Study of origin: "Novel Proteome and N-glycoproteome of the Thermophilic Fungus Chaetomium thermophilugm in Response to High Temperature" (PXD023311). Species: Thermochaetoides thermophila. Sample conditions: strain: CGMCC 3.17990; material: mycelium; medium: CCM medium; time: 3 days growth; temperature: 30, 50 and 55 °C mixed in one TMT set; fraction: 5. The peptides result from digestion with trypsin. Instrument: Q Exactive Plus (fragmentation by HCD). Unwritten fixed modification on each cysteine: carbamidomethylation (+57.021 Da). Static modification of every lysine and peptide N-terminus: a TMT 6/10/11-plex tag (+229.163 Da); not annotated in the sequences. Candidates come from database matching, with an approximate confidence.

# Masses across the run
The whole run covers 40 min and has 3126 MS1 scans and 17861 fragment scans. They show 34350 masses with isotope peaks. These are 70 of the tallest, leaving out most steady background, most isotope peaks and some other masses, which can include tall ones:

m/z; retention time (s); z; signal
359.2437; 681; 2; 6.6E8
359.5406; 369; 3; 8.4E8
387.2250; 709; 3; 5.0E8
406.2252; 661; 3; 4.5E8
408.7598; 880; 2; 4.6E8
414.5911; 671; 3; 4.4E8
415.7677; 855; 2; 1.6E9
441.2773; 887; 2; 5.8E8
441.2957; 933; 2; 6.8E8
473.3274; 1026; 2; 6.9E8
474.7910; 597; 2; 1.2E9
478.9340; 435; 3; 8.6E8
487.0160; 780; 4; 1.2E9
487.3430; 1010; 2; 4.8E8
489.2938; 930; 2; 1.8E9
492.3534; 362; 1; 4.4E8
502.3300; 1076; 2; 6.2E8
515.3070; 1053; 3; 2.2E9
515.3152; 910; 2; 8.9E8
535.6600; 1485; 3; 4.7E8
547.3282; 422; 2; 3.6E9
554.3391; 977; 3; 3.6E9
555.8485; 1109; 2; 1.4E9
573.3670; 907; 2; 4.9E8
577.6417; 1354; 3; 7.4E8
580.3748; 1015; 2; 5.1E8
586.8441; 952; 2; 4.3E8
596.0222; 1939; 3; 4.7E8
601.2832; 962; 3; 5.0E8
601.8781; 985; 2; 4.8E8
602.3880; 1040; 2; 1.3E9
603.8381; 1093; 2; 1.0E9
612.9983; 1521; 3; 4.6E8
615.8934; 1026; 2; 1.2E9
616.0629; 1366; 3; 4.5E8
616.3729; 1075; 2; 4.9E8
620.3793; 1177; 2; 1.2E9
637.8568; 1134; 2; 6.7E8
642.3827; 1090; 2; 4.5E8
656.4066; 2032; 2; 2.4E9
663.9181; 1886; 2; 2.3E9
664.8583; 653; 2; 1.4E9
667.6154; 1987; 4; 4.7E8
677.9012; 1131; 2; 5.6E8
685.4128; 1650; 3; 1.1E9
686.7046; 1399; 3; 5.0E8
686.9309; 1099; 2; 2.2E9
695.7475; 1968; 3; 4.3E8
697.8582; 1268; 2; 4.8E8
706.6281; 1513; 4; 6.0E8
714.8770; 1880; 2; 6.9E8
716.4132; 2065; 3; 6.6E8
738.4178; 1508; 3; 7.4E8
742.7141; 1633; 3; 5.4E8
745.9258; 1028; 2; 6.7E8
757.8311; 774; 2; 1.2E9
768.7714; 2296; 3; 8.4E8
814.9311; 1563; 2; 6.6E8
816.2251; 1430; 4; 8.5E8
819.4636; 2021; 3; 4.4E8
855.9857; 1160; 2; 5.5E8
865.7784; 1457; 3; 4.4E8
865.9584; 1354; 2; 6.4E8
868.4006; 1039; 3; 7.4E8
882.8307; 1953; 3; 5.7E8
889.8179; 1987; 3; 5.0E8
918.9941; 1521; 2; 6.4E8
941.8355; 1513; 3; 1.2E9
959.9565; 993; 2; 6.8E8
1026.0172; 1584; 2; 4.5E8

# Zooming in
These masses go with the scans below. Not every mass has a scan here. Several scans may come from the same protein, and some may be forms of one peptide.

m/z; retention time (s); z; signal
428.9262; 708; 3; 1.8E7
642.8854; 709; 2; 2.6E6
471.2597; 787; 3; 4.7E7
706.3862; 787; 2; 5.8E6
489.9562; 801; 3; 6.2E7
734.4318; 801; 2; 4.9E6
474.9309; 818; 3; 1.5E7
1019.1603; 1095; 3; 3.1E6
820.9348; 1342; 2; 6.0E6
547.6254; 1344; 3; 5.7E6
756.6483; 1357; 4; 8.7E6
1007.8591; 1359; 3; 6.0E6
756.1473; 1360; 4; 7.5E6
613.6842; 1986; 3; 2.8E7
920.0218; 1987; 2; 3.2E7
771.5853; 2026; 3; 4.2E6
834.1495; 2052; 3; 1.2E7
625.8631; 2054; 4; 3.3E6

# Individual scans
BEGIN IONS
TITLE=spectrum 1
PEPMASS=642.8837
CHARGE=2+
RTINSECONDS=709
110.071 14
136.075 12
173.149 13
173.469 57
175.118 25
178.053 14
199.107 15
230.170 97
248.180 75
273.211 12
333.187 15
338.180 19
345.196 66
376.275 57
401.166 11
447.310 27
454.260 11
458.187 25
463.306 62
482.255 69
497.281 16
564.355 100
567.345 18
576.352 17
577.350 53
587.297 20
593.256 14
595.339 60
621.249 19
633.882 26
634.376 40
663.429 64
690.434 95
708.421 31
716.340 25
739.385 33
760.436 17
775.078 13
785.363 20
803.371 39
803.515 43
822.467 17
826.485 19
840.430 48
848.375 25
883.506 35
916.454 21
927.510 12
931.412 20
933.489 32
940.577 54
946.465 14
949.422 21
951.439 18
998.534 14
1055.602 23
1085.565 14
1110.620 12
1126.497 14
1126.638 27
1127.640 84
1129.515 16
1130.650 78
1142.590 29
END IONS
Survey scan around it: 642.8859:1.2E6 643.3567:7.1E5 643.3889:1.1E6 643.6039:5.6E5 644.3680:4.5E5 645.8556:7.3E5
Assignments: {"y1": 376.275, "y2": 463.306, "y3": 577.350, "y4": 690.434, "y5": 803.515, "y6": 940.577, "b1": 345.196, "b2": 482.255, "b3": 595.339, "b4": 708.421, "b5": 822.467, "a2": 454.260, "a3": 567.345, "precursor-18(2+)": 633.882, "precursor-17(2+)": 634.376, "imm H": 110.071, "whole tag": 230.170}
Peptide: DHILNSK, almost certain
Protein: Uncharacterized protein (CTHT_0062650, G0SE67, Chaetomium thermophilum)

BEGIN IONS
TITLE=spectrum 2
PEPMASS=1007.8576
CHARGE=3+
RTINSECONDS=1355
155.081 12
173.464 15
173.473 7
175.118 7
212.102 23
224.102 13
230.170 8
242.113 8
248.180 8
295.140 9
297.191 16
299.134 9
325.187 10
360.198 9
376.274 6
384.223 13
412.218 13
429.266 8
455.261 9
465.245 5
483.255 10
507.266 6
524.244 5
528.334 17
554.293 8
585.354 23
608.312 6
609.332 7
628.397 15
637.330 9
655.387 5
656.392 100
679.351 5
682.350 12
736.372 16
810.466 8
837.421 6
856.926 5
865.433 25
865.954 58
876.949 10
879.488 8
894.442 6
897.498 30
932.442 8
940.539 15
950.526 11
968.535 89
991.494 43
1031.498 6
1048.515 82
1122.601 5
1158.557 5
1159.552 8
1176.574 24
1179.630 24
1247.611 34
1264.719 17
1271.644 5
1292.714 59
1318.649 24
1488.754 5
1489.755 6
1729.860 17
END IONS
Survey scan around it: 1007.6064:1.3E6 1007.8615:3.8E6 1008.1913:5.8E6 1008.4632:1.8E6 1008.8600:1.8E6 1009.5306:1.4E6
Assignments: {"y1": 175.118, "y3": 360.198, "y4": 507.266, "y5": 608.312, "y6": 679.351, "y7": 736.372, "y8": 837.421, "y9": 894.442, "y10": 991.494, "y11": 1048.515, "y12": 1176.574, "y13": 1247.611, "y14": 1318.649, "y16": 1488.754, "y19": 1729.860, "y19(2+)": 865.433, "b3": 429.266, "b4": 528.334, "b5": 585.354, "b6": 656.392, "b8": 810.466, "b9": 897.498, "b10": 968.535, "b12": 1122.601, "b13": 1179.630, "b14": 1292.714, "y11-17": 1031.498, "y12-18": 1158.557, "y12-17": 1159.552, "y19-17(2+)": 856.926, "b9-18": 879.488, "b10-18": 950.526, "a6": 628.397, "a10": 940.539, "a14": 1264.719, "internal PG": 155.081, "internal PGG": 212.102, "internal PGS-18": 224.102, "internal PGS": 242.113, "internal PGSG": 299.134, "internal VGAP": 325.187, "internal LAAQ": 384.223, "internal PGSGL": 412.218, "internal PGSGLA": 483.255, "whole tag": 230.170, "y16+i": 1489.755}
Peptide: AGAVGAPGSAPGGLPGSGLAAQGPGTGATFGQR, almost certain
Protein: Uncharacterized protein (CTHT_0062650, G0SE67, Chaetomium thermophilum)

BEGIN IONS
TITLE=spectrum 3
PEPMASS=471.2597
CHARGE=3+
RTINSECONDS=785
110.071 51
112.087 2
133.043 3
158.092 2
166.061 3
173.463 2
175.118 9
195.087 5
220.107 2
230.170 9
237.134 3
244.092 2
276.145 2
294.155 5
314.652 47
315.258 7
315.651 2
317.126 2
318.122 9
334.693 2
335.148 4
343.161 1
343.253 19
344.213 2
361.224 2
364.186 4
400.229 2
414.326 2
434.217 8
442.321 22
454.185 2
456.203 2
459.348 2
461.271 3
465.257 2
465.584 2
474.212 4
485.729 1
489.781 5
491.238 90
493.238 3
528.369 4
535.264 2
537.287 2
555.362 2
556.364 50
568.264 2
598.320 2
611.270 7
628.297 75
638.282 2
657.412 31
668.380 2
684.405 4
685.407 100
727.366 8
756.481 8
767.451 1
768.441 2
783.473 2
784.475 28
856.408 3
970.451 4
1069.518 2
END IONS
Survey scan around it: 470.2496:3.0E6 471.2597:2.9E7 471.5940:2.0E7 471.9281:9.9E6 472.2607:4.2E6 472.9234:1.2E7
Assignments: {"y1": 175.118, "y2": 335.148, "y3": 434.217, "y4": 491.238, "y5": 628.297, "y5(2+)": 314.652, "y6": 727.366, "y6(2+)": 364.186, "y7": 856.408, "y8": 970.451, "y8(2+)": 485.729, "y9": 1069.518, "y9(2+)": 535.264, "b1": 343.253, "b2": 442.321, "b3": 556.364, "b4": 685.407, "b5": 784.475, "b6(2+)": 461.271, "b7(2+)": 489.781, "y1-17": 158.092, "y2-17": 318.122, "y4-17": 474.212, "y5-17": 611.270, "b4-17": 668.380, "b5-17": 767.451, "a1": 315.258, "a2": 414.326, "a3": 528.369, "a4": 657.412, "a5": 756.481, "precursor-18(3+)": 465.257, "precursor-17(3+)": 465.584, "internal HG": 195.087, "internal VH": 237.134, "internal NE": 244.092, "internal VHG": 294.155, "internal GVC": 317.126, "internal VNE": 343.161, "internal HGVC": 454.185, "imm H": 110.071, "imm R-17": 112.087, "imm C(cam)": 133.043, "whole tag": 230.170}
Peptide: IVNEVHGVCR, almost certain
Protein: GMP synthase [glutamine-hydrolyzing] (CTHT_0036600, G0S7K1, Chaetomium thermophilum)

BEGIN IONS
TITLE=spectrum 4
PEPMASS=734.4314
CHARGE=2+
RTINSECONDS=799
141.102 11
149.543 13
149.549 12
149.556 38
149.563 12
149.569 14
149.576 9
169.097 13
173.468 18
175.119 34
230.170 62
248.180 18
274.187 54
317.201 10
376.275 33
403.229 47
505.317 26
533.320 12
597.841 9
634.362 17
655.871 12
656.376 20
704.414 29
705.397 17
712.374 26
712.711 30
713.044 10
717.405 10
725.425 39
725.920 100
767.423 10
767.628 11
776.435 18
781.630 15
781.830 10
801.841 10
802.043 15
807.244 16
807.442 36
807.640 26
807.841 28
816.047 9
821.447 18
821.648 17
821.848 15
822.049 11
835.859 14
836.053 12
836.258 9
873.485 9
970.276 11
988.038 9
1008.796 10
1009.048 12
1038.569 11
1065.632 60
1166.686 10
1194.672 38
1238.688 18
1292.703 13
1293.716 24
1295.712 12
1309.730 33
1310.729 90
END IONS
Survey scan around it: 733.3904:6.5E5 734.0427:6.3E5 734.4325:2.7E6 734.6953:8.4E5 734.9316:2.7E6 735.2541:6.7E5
Assignments: {"y1": 175.119, "y2": 274.187, "y3": 403.229, "y6": 1038.569, "b1": 317.201, "b5": 1065.632, "b5(2+)": 533.320, "b6": 1194.672, "b6(2+)": 597.841, "a6": 1166.686, "precursor-18(2+)": 725.425, "precursor-17(2+)": 725.920, "whole tag": 230.170}
Peptide: SLYKDEVR, almost certain
Protein: GMP synthase [glutamine-hydrolyzing] (CTHT_0036600, G0S7K1, Chaetomium thermophilum)

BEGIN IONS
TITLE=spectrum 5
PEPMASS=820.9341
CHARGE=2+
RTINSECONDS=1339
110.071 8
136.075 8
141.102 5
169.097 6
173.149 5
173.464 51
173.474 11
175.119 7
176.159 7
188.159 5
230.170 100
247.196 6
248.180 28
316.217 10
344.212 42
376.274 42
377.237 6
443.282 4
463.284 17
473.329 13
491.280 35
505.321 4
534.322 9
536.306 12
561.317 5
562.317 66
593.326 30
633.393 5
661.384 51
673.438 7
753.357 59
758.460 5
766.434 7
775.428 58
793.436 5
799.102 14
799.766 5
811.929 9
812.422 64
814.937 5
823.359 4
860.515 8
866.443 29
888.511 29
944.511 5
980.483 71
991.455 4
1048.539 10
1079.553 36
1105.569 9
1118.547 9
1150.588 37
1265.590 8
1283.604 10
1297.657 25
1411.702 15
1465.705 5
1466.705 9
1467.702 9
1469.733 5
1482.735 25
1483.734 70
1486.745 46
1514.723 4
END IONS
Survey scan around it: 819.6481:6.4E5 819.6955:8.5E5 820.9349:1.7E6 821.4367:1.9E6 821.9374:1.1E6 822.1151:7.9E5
Assignments: {"y1": 376.274, "y2": 536.306, "y3": 593.326, "y4": 753.357, "y5": 866.443, "y6": 980.483, "y7": 1079.553, "y8": 1150.588, "y9": 1297.657, "b1": 344.212, "b2": 491.280, "b3": 562.317, "b4": 661.384, "b5": 775.428, "b6": 888.511, "b7": 1048.539, "b8": 1105.569, "b9": 1265.590, "a1": 316.217, "a2": 463.284, "a3": 534.322, "a4": 633.393, "a6": 860.515, "precursor-18(2+)": 811.929, "precursor-17(2+)": 812.422, "whole tag": 230.170}
Peptide: NFAVNICGCK, almost certain
Protein: GMP synthase [glutamine-hydrolyzing] (CTHT_0036600, G0S7K1, Chaetomium thermophilum)

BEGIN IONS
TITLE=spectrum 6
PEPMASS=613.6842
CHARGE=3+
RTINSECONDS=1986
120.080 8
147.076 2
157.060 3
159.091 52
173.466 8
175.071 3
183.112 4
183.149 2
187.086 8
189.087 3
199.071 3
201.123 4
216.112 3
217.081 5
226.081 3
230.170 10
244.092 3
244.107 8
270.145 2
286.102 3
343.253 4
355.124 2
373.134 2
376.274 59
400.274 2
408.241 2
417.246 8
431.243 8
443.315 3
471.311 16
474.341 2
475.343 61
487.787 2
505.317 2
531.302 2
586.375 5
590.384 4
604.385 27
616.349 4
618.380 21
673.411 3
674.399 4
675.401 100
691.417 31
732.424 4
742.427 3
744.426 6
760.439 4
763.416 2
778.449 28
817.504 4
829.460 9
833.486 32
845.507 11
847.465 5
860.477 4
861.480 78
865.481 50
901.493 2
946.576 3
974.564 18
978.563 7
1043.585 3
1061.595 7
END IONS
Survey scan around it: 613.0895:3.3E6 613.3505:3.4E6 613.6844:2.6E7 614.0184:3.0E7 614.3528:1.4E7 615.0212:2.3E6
Assignments: {"y1": 376.274, "y2": 475.343, "y3": 604.385, "y4": 691.417, "y5": 778.449, "y6": 865.481, "y7": 978.563, "b1": 343.253, "b2": 400.274, "b3": 471.311, "b4": 618.380, "b5": 675.401, "b6": 861.480, "b7": 974.564, "b8": 1061.595, "y3-18": 586.375, "y4-18": 673.411, "y5-18": 760.439, "y6-18": 847.465, "b8-18": 1043.585, "a3": 443.315, "a4": 590.384, "a6": 833.486, "internal SS-28": 147.076, "internal SS-18": 157.060, "internal SS": 175.071, "internal LS-18": 183.112, "internal SE-28": 189.087, "internal SE-18": 199.071, "internal LS": 201.123, "internal GW-28": 216.112, "internal SE": 217.081, "internal GW": 244.107, "imm F": 120.080, "imm W": 159.091, "whole tag": 230.170}
Peptide: LGAFGWLSSSEVK, almost certain
Protein: Carboxylic ester hydrolase (CTHT_0031800, G0S4V4, Chaetomium thermophilum)

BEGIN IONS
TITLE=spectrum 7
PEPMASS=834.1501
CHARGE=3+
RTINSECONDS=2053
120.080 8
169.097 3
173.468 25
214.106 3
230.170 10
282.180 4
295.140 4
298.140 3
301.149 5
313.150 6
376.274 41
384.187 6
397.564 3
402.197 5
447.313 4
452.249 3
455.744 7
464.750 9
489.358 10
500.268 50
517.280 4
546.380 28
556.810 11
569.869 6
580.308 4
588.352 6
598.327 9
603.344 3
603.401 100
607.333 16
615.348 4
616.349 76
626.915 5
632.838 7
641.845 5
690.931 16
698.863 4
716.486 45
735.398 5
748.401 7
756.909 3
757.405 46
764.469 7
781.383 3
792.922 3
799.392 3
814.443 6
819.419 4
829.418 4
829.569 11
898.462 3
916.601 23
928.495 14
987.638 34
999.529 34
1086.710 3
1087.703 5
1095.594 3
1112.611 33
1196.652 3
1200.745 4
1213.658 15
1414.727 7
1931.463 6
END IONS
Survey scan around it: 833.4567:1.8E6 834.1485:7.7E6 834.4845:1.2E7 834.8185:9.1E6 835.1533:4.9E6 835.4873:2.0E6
Assignments: {"y1": 376.274, "y2": 489.358, "y3": 546.380, "y4": 603.401, "y5": 716.486, "y6": 829.569, "y7": 916.601, "y8": 987.638, "y9": 1086.710, "y10": 1200.745, "b3": 517.280, "b4": 616.349, "b6": 814.443, "b7": 928.495, "b8": 999.529, "b9": 1112.611, "b10": 1213.658, "b12": 1414.727, "b9-17": 1095.594, "a4": 588.352, "internal PTN-18": 295.140, "internal SNV": 301.149, "internal PTN": 313.150, "internal PTNA": 384.187, "internal TSNV": 402.197, "whole tag": 230.170}
Peptide: ETGVPTNALTSNVASLLGGIK, almost certain
Protein: Uncharacterized protein (CTHT_0062650, G0SE67, Chaetomium thermophilum)

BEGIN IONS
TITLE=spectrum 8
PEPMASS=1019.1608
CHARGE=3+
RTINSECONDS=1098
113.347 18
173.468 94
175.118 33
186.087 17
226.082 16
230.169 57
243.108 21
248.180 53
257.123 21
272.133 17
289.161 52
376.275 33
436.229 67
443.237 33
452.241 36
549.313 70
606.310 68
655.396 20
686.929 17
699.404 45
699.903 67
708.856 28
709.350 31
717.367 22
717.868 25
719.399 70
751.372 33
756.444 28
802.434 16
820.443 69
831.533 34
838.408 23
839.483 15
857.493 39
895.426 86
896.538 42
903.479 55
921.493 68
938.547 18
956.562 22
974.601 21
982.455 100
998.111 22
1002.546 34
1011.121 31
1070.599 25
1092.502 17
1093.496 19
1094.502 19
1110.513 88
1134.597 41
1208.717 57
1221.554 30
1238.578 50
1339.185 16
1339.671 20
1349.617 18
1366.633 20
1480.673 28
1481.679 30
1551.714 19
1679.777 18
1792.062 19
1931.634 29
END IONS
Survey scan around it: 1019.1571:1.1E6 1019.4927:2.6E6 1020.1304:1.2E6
Assignments: {"y1": 175.118, "y2": 289.161, "y3": 436.229, "y4": 549.313, "y6": 751.372, "y7": 838.408, "y8": 895.426, "y9": 982.455, "y10": 1110.513, "y11": 1238.578, "y12": 1366.633, "y13": 1480.673, "y14": 1551.714, "y16": 1679.777, "b3": 606.310, "b4": 719.399, "b5": 820.443, "b6": 921.493, "b8": 1134.597, "y2-17": 272.133, "y10-18": 1092.502, "y10-17": 1093.496, "y11-17": 1221.554, "y12-17": 1349.617, "b4-64": 655.396, "b5-64": 756.444, "b5-18": 802.434, "b6-64": 857.493, "b6-18": 903.479, "b7-64": 956.562, "b7-18": 1002.546, "b8-64": 1070.599, "internal QG": 186.087, "internal NQ": 243.108, "internal QQ": 257.123, "whole tag": 230.169, "y10-17+i": 1094.502, "y13+i": 1481.679}
Peptide: M[Oxidation]TQLTTVNNQGAANQQQSGSSDLFNR, almost certain
Protein: Uncharacterized protein (CTHT_0062650, G0SE67, Chaetomium thermophilum)

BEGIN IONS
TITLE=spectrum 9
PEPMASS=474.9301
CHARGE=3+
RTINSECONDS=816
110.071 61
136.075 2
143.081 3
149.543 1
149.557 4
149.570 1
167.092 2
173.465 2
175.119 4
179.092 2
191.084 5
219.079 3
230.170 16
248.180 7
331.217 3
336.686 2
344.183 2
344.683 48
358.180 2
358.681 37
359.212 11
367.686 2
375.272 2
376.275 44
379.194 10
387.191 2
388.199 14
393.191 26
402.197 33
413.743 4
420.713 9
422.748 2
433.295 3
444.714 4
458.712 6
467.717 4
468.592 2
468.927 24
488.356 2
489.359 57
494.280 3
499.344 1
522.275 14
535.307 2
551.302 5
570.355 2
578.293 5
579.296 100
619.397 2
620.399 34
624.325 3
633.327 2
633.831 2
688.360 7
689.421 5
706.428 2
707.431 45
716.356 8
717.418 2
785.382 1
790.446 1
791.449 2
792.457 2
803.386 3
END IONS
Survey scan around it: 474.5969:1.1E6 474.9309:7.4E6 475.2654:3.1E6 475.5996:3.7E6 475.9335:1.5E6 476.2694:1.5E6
Assignments: {"y1": 376.275, "y2": 489.359, "y3": 620.399, "y4": 707.431, "y5(2+)": 422.748, "b1": 359.212, "b2": 522.275, "b3": 579.296, "b4": 716.356, "b4(2+)": 358.681, "b5": 803.386, "b5(2+)": 402.197, "b6(2+)": 467.717, "y4-18": 689.421, "y5-18(2+)": 413.743, "b5-18": 785.382, "b5-18(2+)": 393.191, "b6-18(2+)": 458.712, "a1": 331.217, "a2": 494.280, "a3": 551.302, "a4": 688.360, "precursor-18(3+)": 468.927, "internal SM-28": 191.084, "internal SM": 219.079, "imm H": 110.071, "imm Y": 136.075, "whole tag": 230.170}
Peptide: EYGHSMLK, almost certain
Protein: GMP synthase [glutamine-hydrolyzing] (CTHT_0036600, G0S7K1, Chaetomium thermophilum)

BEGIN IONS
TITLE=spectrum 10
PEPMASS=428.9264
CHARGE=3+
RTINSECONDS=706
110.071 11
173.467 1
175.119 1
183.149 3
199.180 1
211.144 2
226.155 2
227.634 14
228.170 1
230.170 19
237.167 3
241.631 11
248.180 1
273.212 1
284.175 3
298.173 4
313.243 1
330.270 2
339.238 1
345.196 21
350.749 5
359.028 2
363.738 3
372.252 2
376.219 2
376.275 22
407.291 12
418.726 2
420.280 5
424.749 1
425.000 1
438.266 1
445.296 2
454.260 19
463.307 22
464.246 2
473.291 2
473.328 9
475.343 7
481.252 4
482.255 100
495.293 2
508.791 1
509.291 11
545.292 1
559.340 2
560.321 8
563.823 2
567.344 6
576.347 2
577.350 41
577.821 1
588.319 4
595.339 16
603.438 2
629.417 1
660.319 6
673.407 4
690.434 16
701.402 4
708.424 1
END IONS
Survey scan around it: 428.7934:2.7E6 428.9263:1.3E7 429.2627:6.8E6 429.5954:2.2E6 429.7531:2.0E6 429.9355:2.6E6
The same neutral mass as scan 1, in a different charge state and at about the same time. Recurring here: scan 1's b1, b2, b3, b4, y1, y2, y3 and y4.
Assignments: {"y1": 376.275, "y2": 463.307, "y3": 577.350, "y4": 690.434, "b1": 345.196, "b2": 482.255, "b2(2+)": 241.631, "b3": 595.339, "b3(2+)": 298.173, "b4": 708.424, "y2-18": 445.296, "y3-18": 559.340, "y3-17": 560.321, "y4-17": 673.407, "b2-18": 464.246, "a2": 454.260, "a3": 567.344, "imm H": 110.071, "whole tag": 230.170}
Peptide: DHILNSK, almost certain
Protein: Uncharacterized protein (CTHT_0062650, G0SE67, Chaetomium thermophilum)

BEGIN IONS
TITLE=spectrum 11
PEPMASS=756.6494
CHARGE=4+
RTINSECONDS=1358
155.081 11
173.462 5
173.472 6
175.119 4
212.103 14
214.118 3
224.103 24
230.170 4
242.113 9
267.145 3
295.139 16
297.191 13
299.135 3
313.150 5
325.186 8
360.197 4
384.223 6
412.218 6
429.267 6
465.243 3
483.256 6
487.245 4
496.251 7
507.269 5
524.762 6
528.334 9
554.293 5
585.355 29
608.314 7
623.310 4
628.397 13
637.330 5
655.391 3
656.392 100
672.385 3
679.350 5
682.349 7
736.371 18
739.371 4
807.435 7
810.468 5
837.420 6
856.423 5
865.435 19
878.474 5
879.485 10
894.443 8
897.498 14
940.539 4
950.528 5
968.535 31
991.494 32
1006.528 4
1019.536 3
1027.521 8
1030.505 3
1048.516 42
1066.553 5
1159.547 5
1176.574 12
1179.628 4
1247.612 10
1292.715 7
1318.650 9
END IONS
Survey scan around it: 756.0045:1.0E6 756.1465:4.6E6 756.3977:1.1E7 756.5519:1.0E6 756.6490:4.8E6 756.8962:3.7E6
Assignments: {"y1": 175.119, "y3": 360.197, "y4": 507.269, "y5": 608.314, "y6": 679.350, "y7": 736.371, "y8": 837.420, "y9": 894.443, "y10": 991.494, "y10(2+)": 496.251, "y11": 1048.516, "y11(2+)": 524.762, "y12": 1176.574, "y13": 1247.612, "y14": 1318.650, "y19(2+)": 865.435, "y23(2+)": 1027.521, "b3": 429.267, "b4": 528.334, "b5": 585.355, "b6": 656.392, "b8": 810.468, "b9": 897.498, "b10": 968.535, "b13": 1179.628, "b14": 1292.715, "y10-18(2+)": 487.245, "y11-18": 1030.505, "y12-17": 1159.547, "y19-18(2+)": 856.423, "b9-18": 879.485, "b10-18": 950.528, "a6": 628.397, "a10": 940.539, "internal PG": 155.081, "internal PGG": 212.103, "internal PGS-18": 224.103, "internal PGS": 242.113, "internal PGSG": 299.135, "internal APGS": 313.150, "internal VGAP": 325.186, "internal LAAQ": 384.223, "internal PGSGL": 412.218, "internal PGSGLA": 483.256, "whole tag": 230.170}
Peptide: AGAVGAPGSAPGGLPGSGLAAQGPGTGATFGQR selected as M+2, almost certain
Protein: Uncharacterized protein (CTHT_0062650, G0SE67, Chaetomium thermophilum)

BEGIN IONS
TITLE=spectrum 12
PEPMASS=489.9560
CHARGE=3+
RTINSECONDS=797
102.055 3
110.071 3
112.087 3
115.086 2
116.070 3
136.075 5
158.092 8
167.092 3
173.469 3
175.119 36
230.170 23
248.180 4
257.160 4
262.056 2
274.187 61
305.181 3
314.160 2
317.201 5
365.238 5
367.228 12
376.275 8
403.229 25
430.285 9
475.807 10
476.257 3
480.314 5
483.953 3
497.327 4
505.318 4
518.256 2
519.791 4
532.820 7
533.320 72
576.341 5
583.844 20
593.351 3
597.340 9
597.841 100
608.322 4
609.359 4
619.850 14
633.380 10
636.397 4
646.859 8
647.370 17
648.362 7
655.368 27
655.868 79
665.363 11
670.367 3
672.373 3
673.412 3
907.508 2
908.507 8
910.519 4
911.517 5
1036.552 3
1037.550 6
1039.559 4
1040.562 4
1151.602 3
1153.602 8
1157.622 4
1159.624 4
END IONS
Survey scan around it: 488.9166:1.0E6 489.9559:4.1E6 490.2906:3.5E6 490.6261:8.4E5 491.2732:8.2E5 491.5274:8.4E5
The same neutral mass as scan 4, in a different charge state and at about the same time. Recurring here: that scan's b1, b5(2+), b6(2+), y1, y2 and y3.
Assignments: {"y1": 175.119, "y2": 274.187, "y3": 403.229, "y4": 518.256, "y6(2+)": 519.791, "b1": 317.201, "b2": 430.285, "b3": 593.351, "b4(2+)": 475.807, "b5(2+)": 533.320, "b6(2+)": 597.841, "b7(2+)": 647.370, "y1-17": 158.092, "y2-17": 257.160, "precursor-18(3+)": 483.953, "imm E": 102.055, "imm R-17": 112.087, "imm Y": 136.075, "whole tag": 230.170}
Peptide: SLYKDEVR, almost certain
Protein: GMP synthase [glutamine-hydrolyzing] (CTHT_0036600, G0S7K1, Chaetomium thermophilum)

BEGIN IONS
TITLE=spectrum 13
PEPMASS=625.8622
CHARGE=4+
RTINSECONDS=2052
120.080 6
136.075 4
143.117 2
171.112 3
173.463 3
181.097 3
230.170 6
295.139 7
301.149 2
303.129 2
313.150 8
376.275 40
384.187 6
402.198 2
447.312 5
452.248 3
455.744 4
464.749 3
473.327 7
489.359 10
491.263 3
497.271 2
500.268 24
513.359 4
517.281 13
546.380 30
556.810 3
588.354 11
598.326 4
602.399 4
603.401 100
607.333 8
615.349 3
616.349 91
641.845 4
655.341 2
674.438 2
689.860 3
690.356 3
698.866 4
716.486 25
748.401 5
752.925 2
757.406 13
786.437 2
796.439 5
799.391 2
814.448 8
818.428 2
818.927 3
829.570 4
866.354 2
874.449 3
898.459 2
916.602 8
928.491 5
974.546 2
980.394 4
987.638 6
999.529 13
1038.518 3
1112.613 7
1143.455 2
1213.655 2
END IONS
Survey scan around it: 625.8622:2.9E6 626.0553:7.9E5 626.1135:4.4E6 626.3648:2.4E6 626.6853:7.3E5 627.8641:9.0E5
The same neutral mass as scan 7, at another charge and at about the same time. The peaks in common include scan 7's y1, y2, y3, y4, y5, y6, y7 and y8.
Assignments: {"y1": 376.275, "y2": 489.359, "y3": 546.380, "y4": 603.401, "y5": 716.486, "y6": 829.570, "y7": 916.602, "y8": 987.638, "b3": 517.281, "b4": 616.349, "b6": 814.448, "b7": 928.491, "b8": 999.529, "b9": 1112.613, "b10": 1213.655, "b6-18": 796.439, "a4": 588.354, "internal VA-28": 143.117, "internal VA": 171.112, "internal PTN-18": 295.139, "internal SNV": 301.149, "internal TSN": 303.129, "internal PTN": 313.150, "internal PTNA": 384.187, "internal TSNV": 402.198, "internal PTNAL": 497.271, "whole tag": 230.170}
Peptide: ETGVPTNALTSNVASLLGGIK, almost certain
Protein: Uncharacterized protein (CTHT_0062650, G0SE67, Chaetomium thermophilum)

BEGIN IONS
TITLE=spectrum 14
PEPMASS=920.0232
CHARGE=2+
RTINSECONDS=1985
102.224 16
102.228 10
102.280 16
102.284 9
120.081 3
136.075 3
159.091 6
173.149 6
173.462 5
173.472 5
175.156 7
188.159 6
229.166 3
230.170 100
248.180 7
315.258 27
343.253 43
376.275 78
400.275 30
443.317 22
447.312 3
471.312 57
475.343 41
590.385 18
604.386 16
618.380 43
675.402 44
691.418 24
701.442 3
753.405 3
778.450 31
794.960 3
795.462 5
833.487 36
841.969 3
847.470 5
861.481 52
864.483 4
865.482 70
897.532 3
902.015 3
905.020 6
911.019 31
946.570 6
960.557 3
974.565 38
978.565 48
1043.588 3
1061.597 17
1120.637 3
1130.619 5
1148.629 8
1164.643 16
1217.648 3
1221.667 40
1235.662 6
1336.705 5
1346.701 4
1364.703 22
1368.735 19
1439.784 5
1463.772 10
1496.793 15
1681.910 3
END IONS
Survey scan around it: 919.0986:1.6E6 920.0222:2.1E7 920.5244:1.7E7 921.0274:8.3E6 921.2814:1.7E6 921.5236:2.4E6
Same neutral mass as scan 6, at another charge and at about the same time. Recurring here: that scan's b8, y1, y2, y3, y4, y5, y6 and y7.
Assignments: {"y1": 376.275, "y2": 475.343, "y3": 604.386, "y4": 691.418, "y5": 778.450, "y6": 865.482, "y7": 978.565, "y8": 1164.643, "y9": 1221.667, "y10": 1368.735, "y11": 1439.784, "y12": 1496.793, "b1": 343.253, "b2": 400.275, "b3": 471.312, "b4": 618.380, "b5": 675.402, "b6": 861.481, "b7": 974.565, "b8": 1061.597, "b9": 1148.629, "b10": 1235.662, "b11": 1364.703, "b12": 1463.772, "y6-18": 847.470, "y7-18": 960.557, "b8-18": 1043.588, "b9-18": 1130.619, "b10-18": 1217.648, "b11-18": 1346.701, "a1": 315.258, "a3": 443.317, "a4": 590.385, "a6": 833.487, "a7": 946.570, "a9": 1120.637, "a11": 1336.705, "precursor-18(2+)": 911.019, "imm F": 120.081, "imm W": 159.091, "whole tag": 230.170}
Peptide: LGAFGWLSSSEVK, almost certain
Protein: Carboxylic ester hydrolase (CTHT_0031800, G0S4V4, Chaetomium thermophilum)

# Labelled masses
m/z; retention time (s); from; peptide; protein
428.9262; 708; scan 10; DHILNSK; Uncharacterized protein (G0SE67)
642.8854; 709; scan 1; DHILNSK; Uncharacterized protein (G0SE67)
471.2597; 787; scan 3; IVNEVHGVCR; GMP synthase [glutamine-hydrolyzing] (G0S7K1)
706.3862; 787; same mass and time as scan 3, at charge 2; IVNEVHGVCR; GMP synthase [glutamine-hydrolyzing] (G0S7K1)
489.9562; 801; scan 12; SLYKDEVR; GMP synthase [glutamine-hydrolyzing] (G0S7K1)
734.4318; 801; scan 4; SLYKDEVR; GMP synthase [glutamine-hydrolyzing] (G0S7K1)
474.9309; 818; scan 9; EYGHSMLK; GMP synthase [glutamine-hydrolyzing] (G0S7K1)
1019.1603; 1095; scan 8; M[Oxidation]TQLTTVNNQGAANQQQSGSSDLFNR; Uncharacterized protein (G0SE67)
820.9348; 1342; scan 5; NFAVNICGCK; GMP synthase [glutamine-hydrolyzing] (G0S7K1)
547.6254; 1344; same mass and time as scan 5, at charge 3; NFAVNICGCK; GMP synthase [glutamine-hydrolyzing] (G0S7K1)
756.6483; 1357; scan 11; AGAVGAPGSAPGGLPGSGLAAQGPGTGATFGQR selected as M+2; Uncharacterized protein (G0SE67)
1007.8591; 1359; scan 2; AGAVGAPGSAPGGLPGSGLAAQGPGTGATFGQR; Uncharacterized protein (G0SE67)
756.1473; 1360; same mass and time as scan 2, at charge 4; AGAVGAPGSAPGGLPGSGLAAQGPGTGATFGQR; Uncharacterized protein (G0SE67)
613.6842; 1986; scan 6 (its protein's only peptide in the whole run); LGAFGWLSSSEVK; Carboxylic ester hydrolase (G0S4V4) (rests on one peptide)
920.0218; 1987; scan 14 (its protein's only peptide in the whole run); LGAFGWLSSSEVK; Carboxylic ester hydrolase (G0S4V4) (rests on one peptide)
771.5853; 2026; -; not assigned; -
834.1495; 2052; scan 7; ETGVPTNALTSNVASLLGGIK; Uncharacterized protein (G0SE67)
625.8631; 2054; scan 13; ETGVPTNALTSNVASLLGGIK; Uncharacterized protein (G0SE67)

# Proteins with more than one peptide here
- Scans 1, 2, 7, 8, 10, 11 and 13: 4 peptides of Uncharacterized protein (CTHT_0062650, G0SE67, Chaetomium thermophilum). These scans cover residues 240-246, 503-528, 542-562 and 619-651 of its 716 residues.
- Scans 3, 4, 5, 9 and 12: 4 peptides of GMP synthase [glutamine-hydrolyzing] (CTHT_0036600, G0S7K1, Chaetomium thermophilum). These scans cover residues 108-115, 193-202, 391-398 and 513-522 of its 538 residues.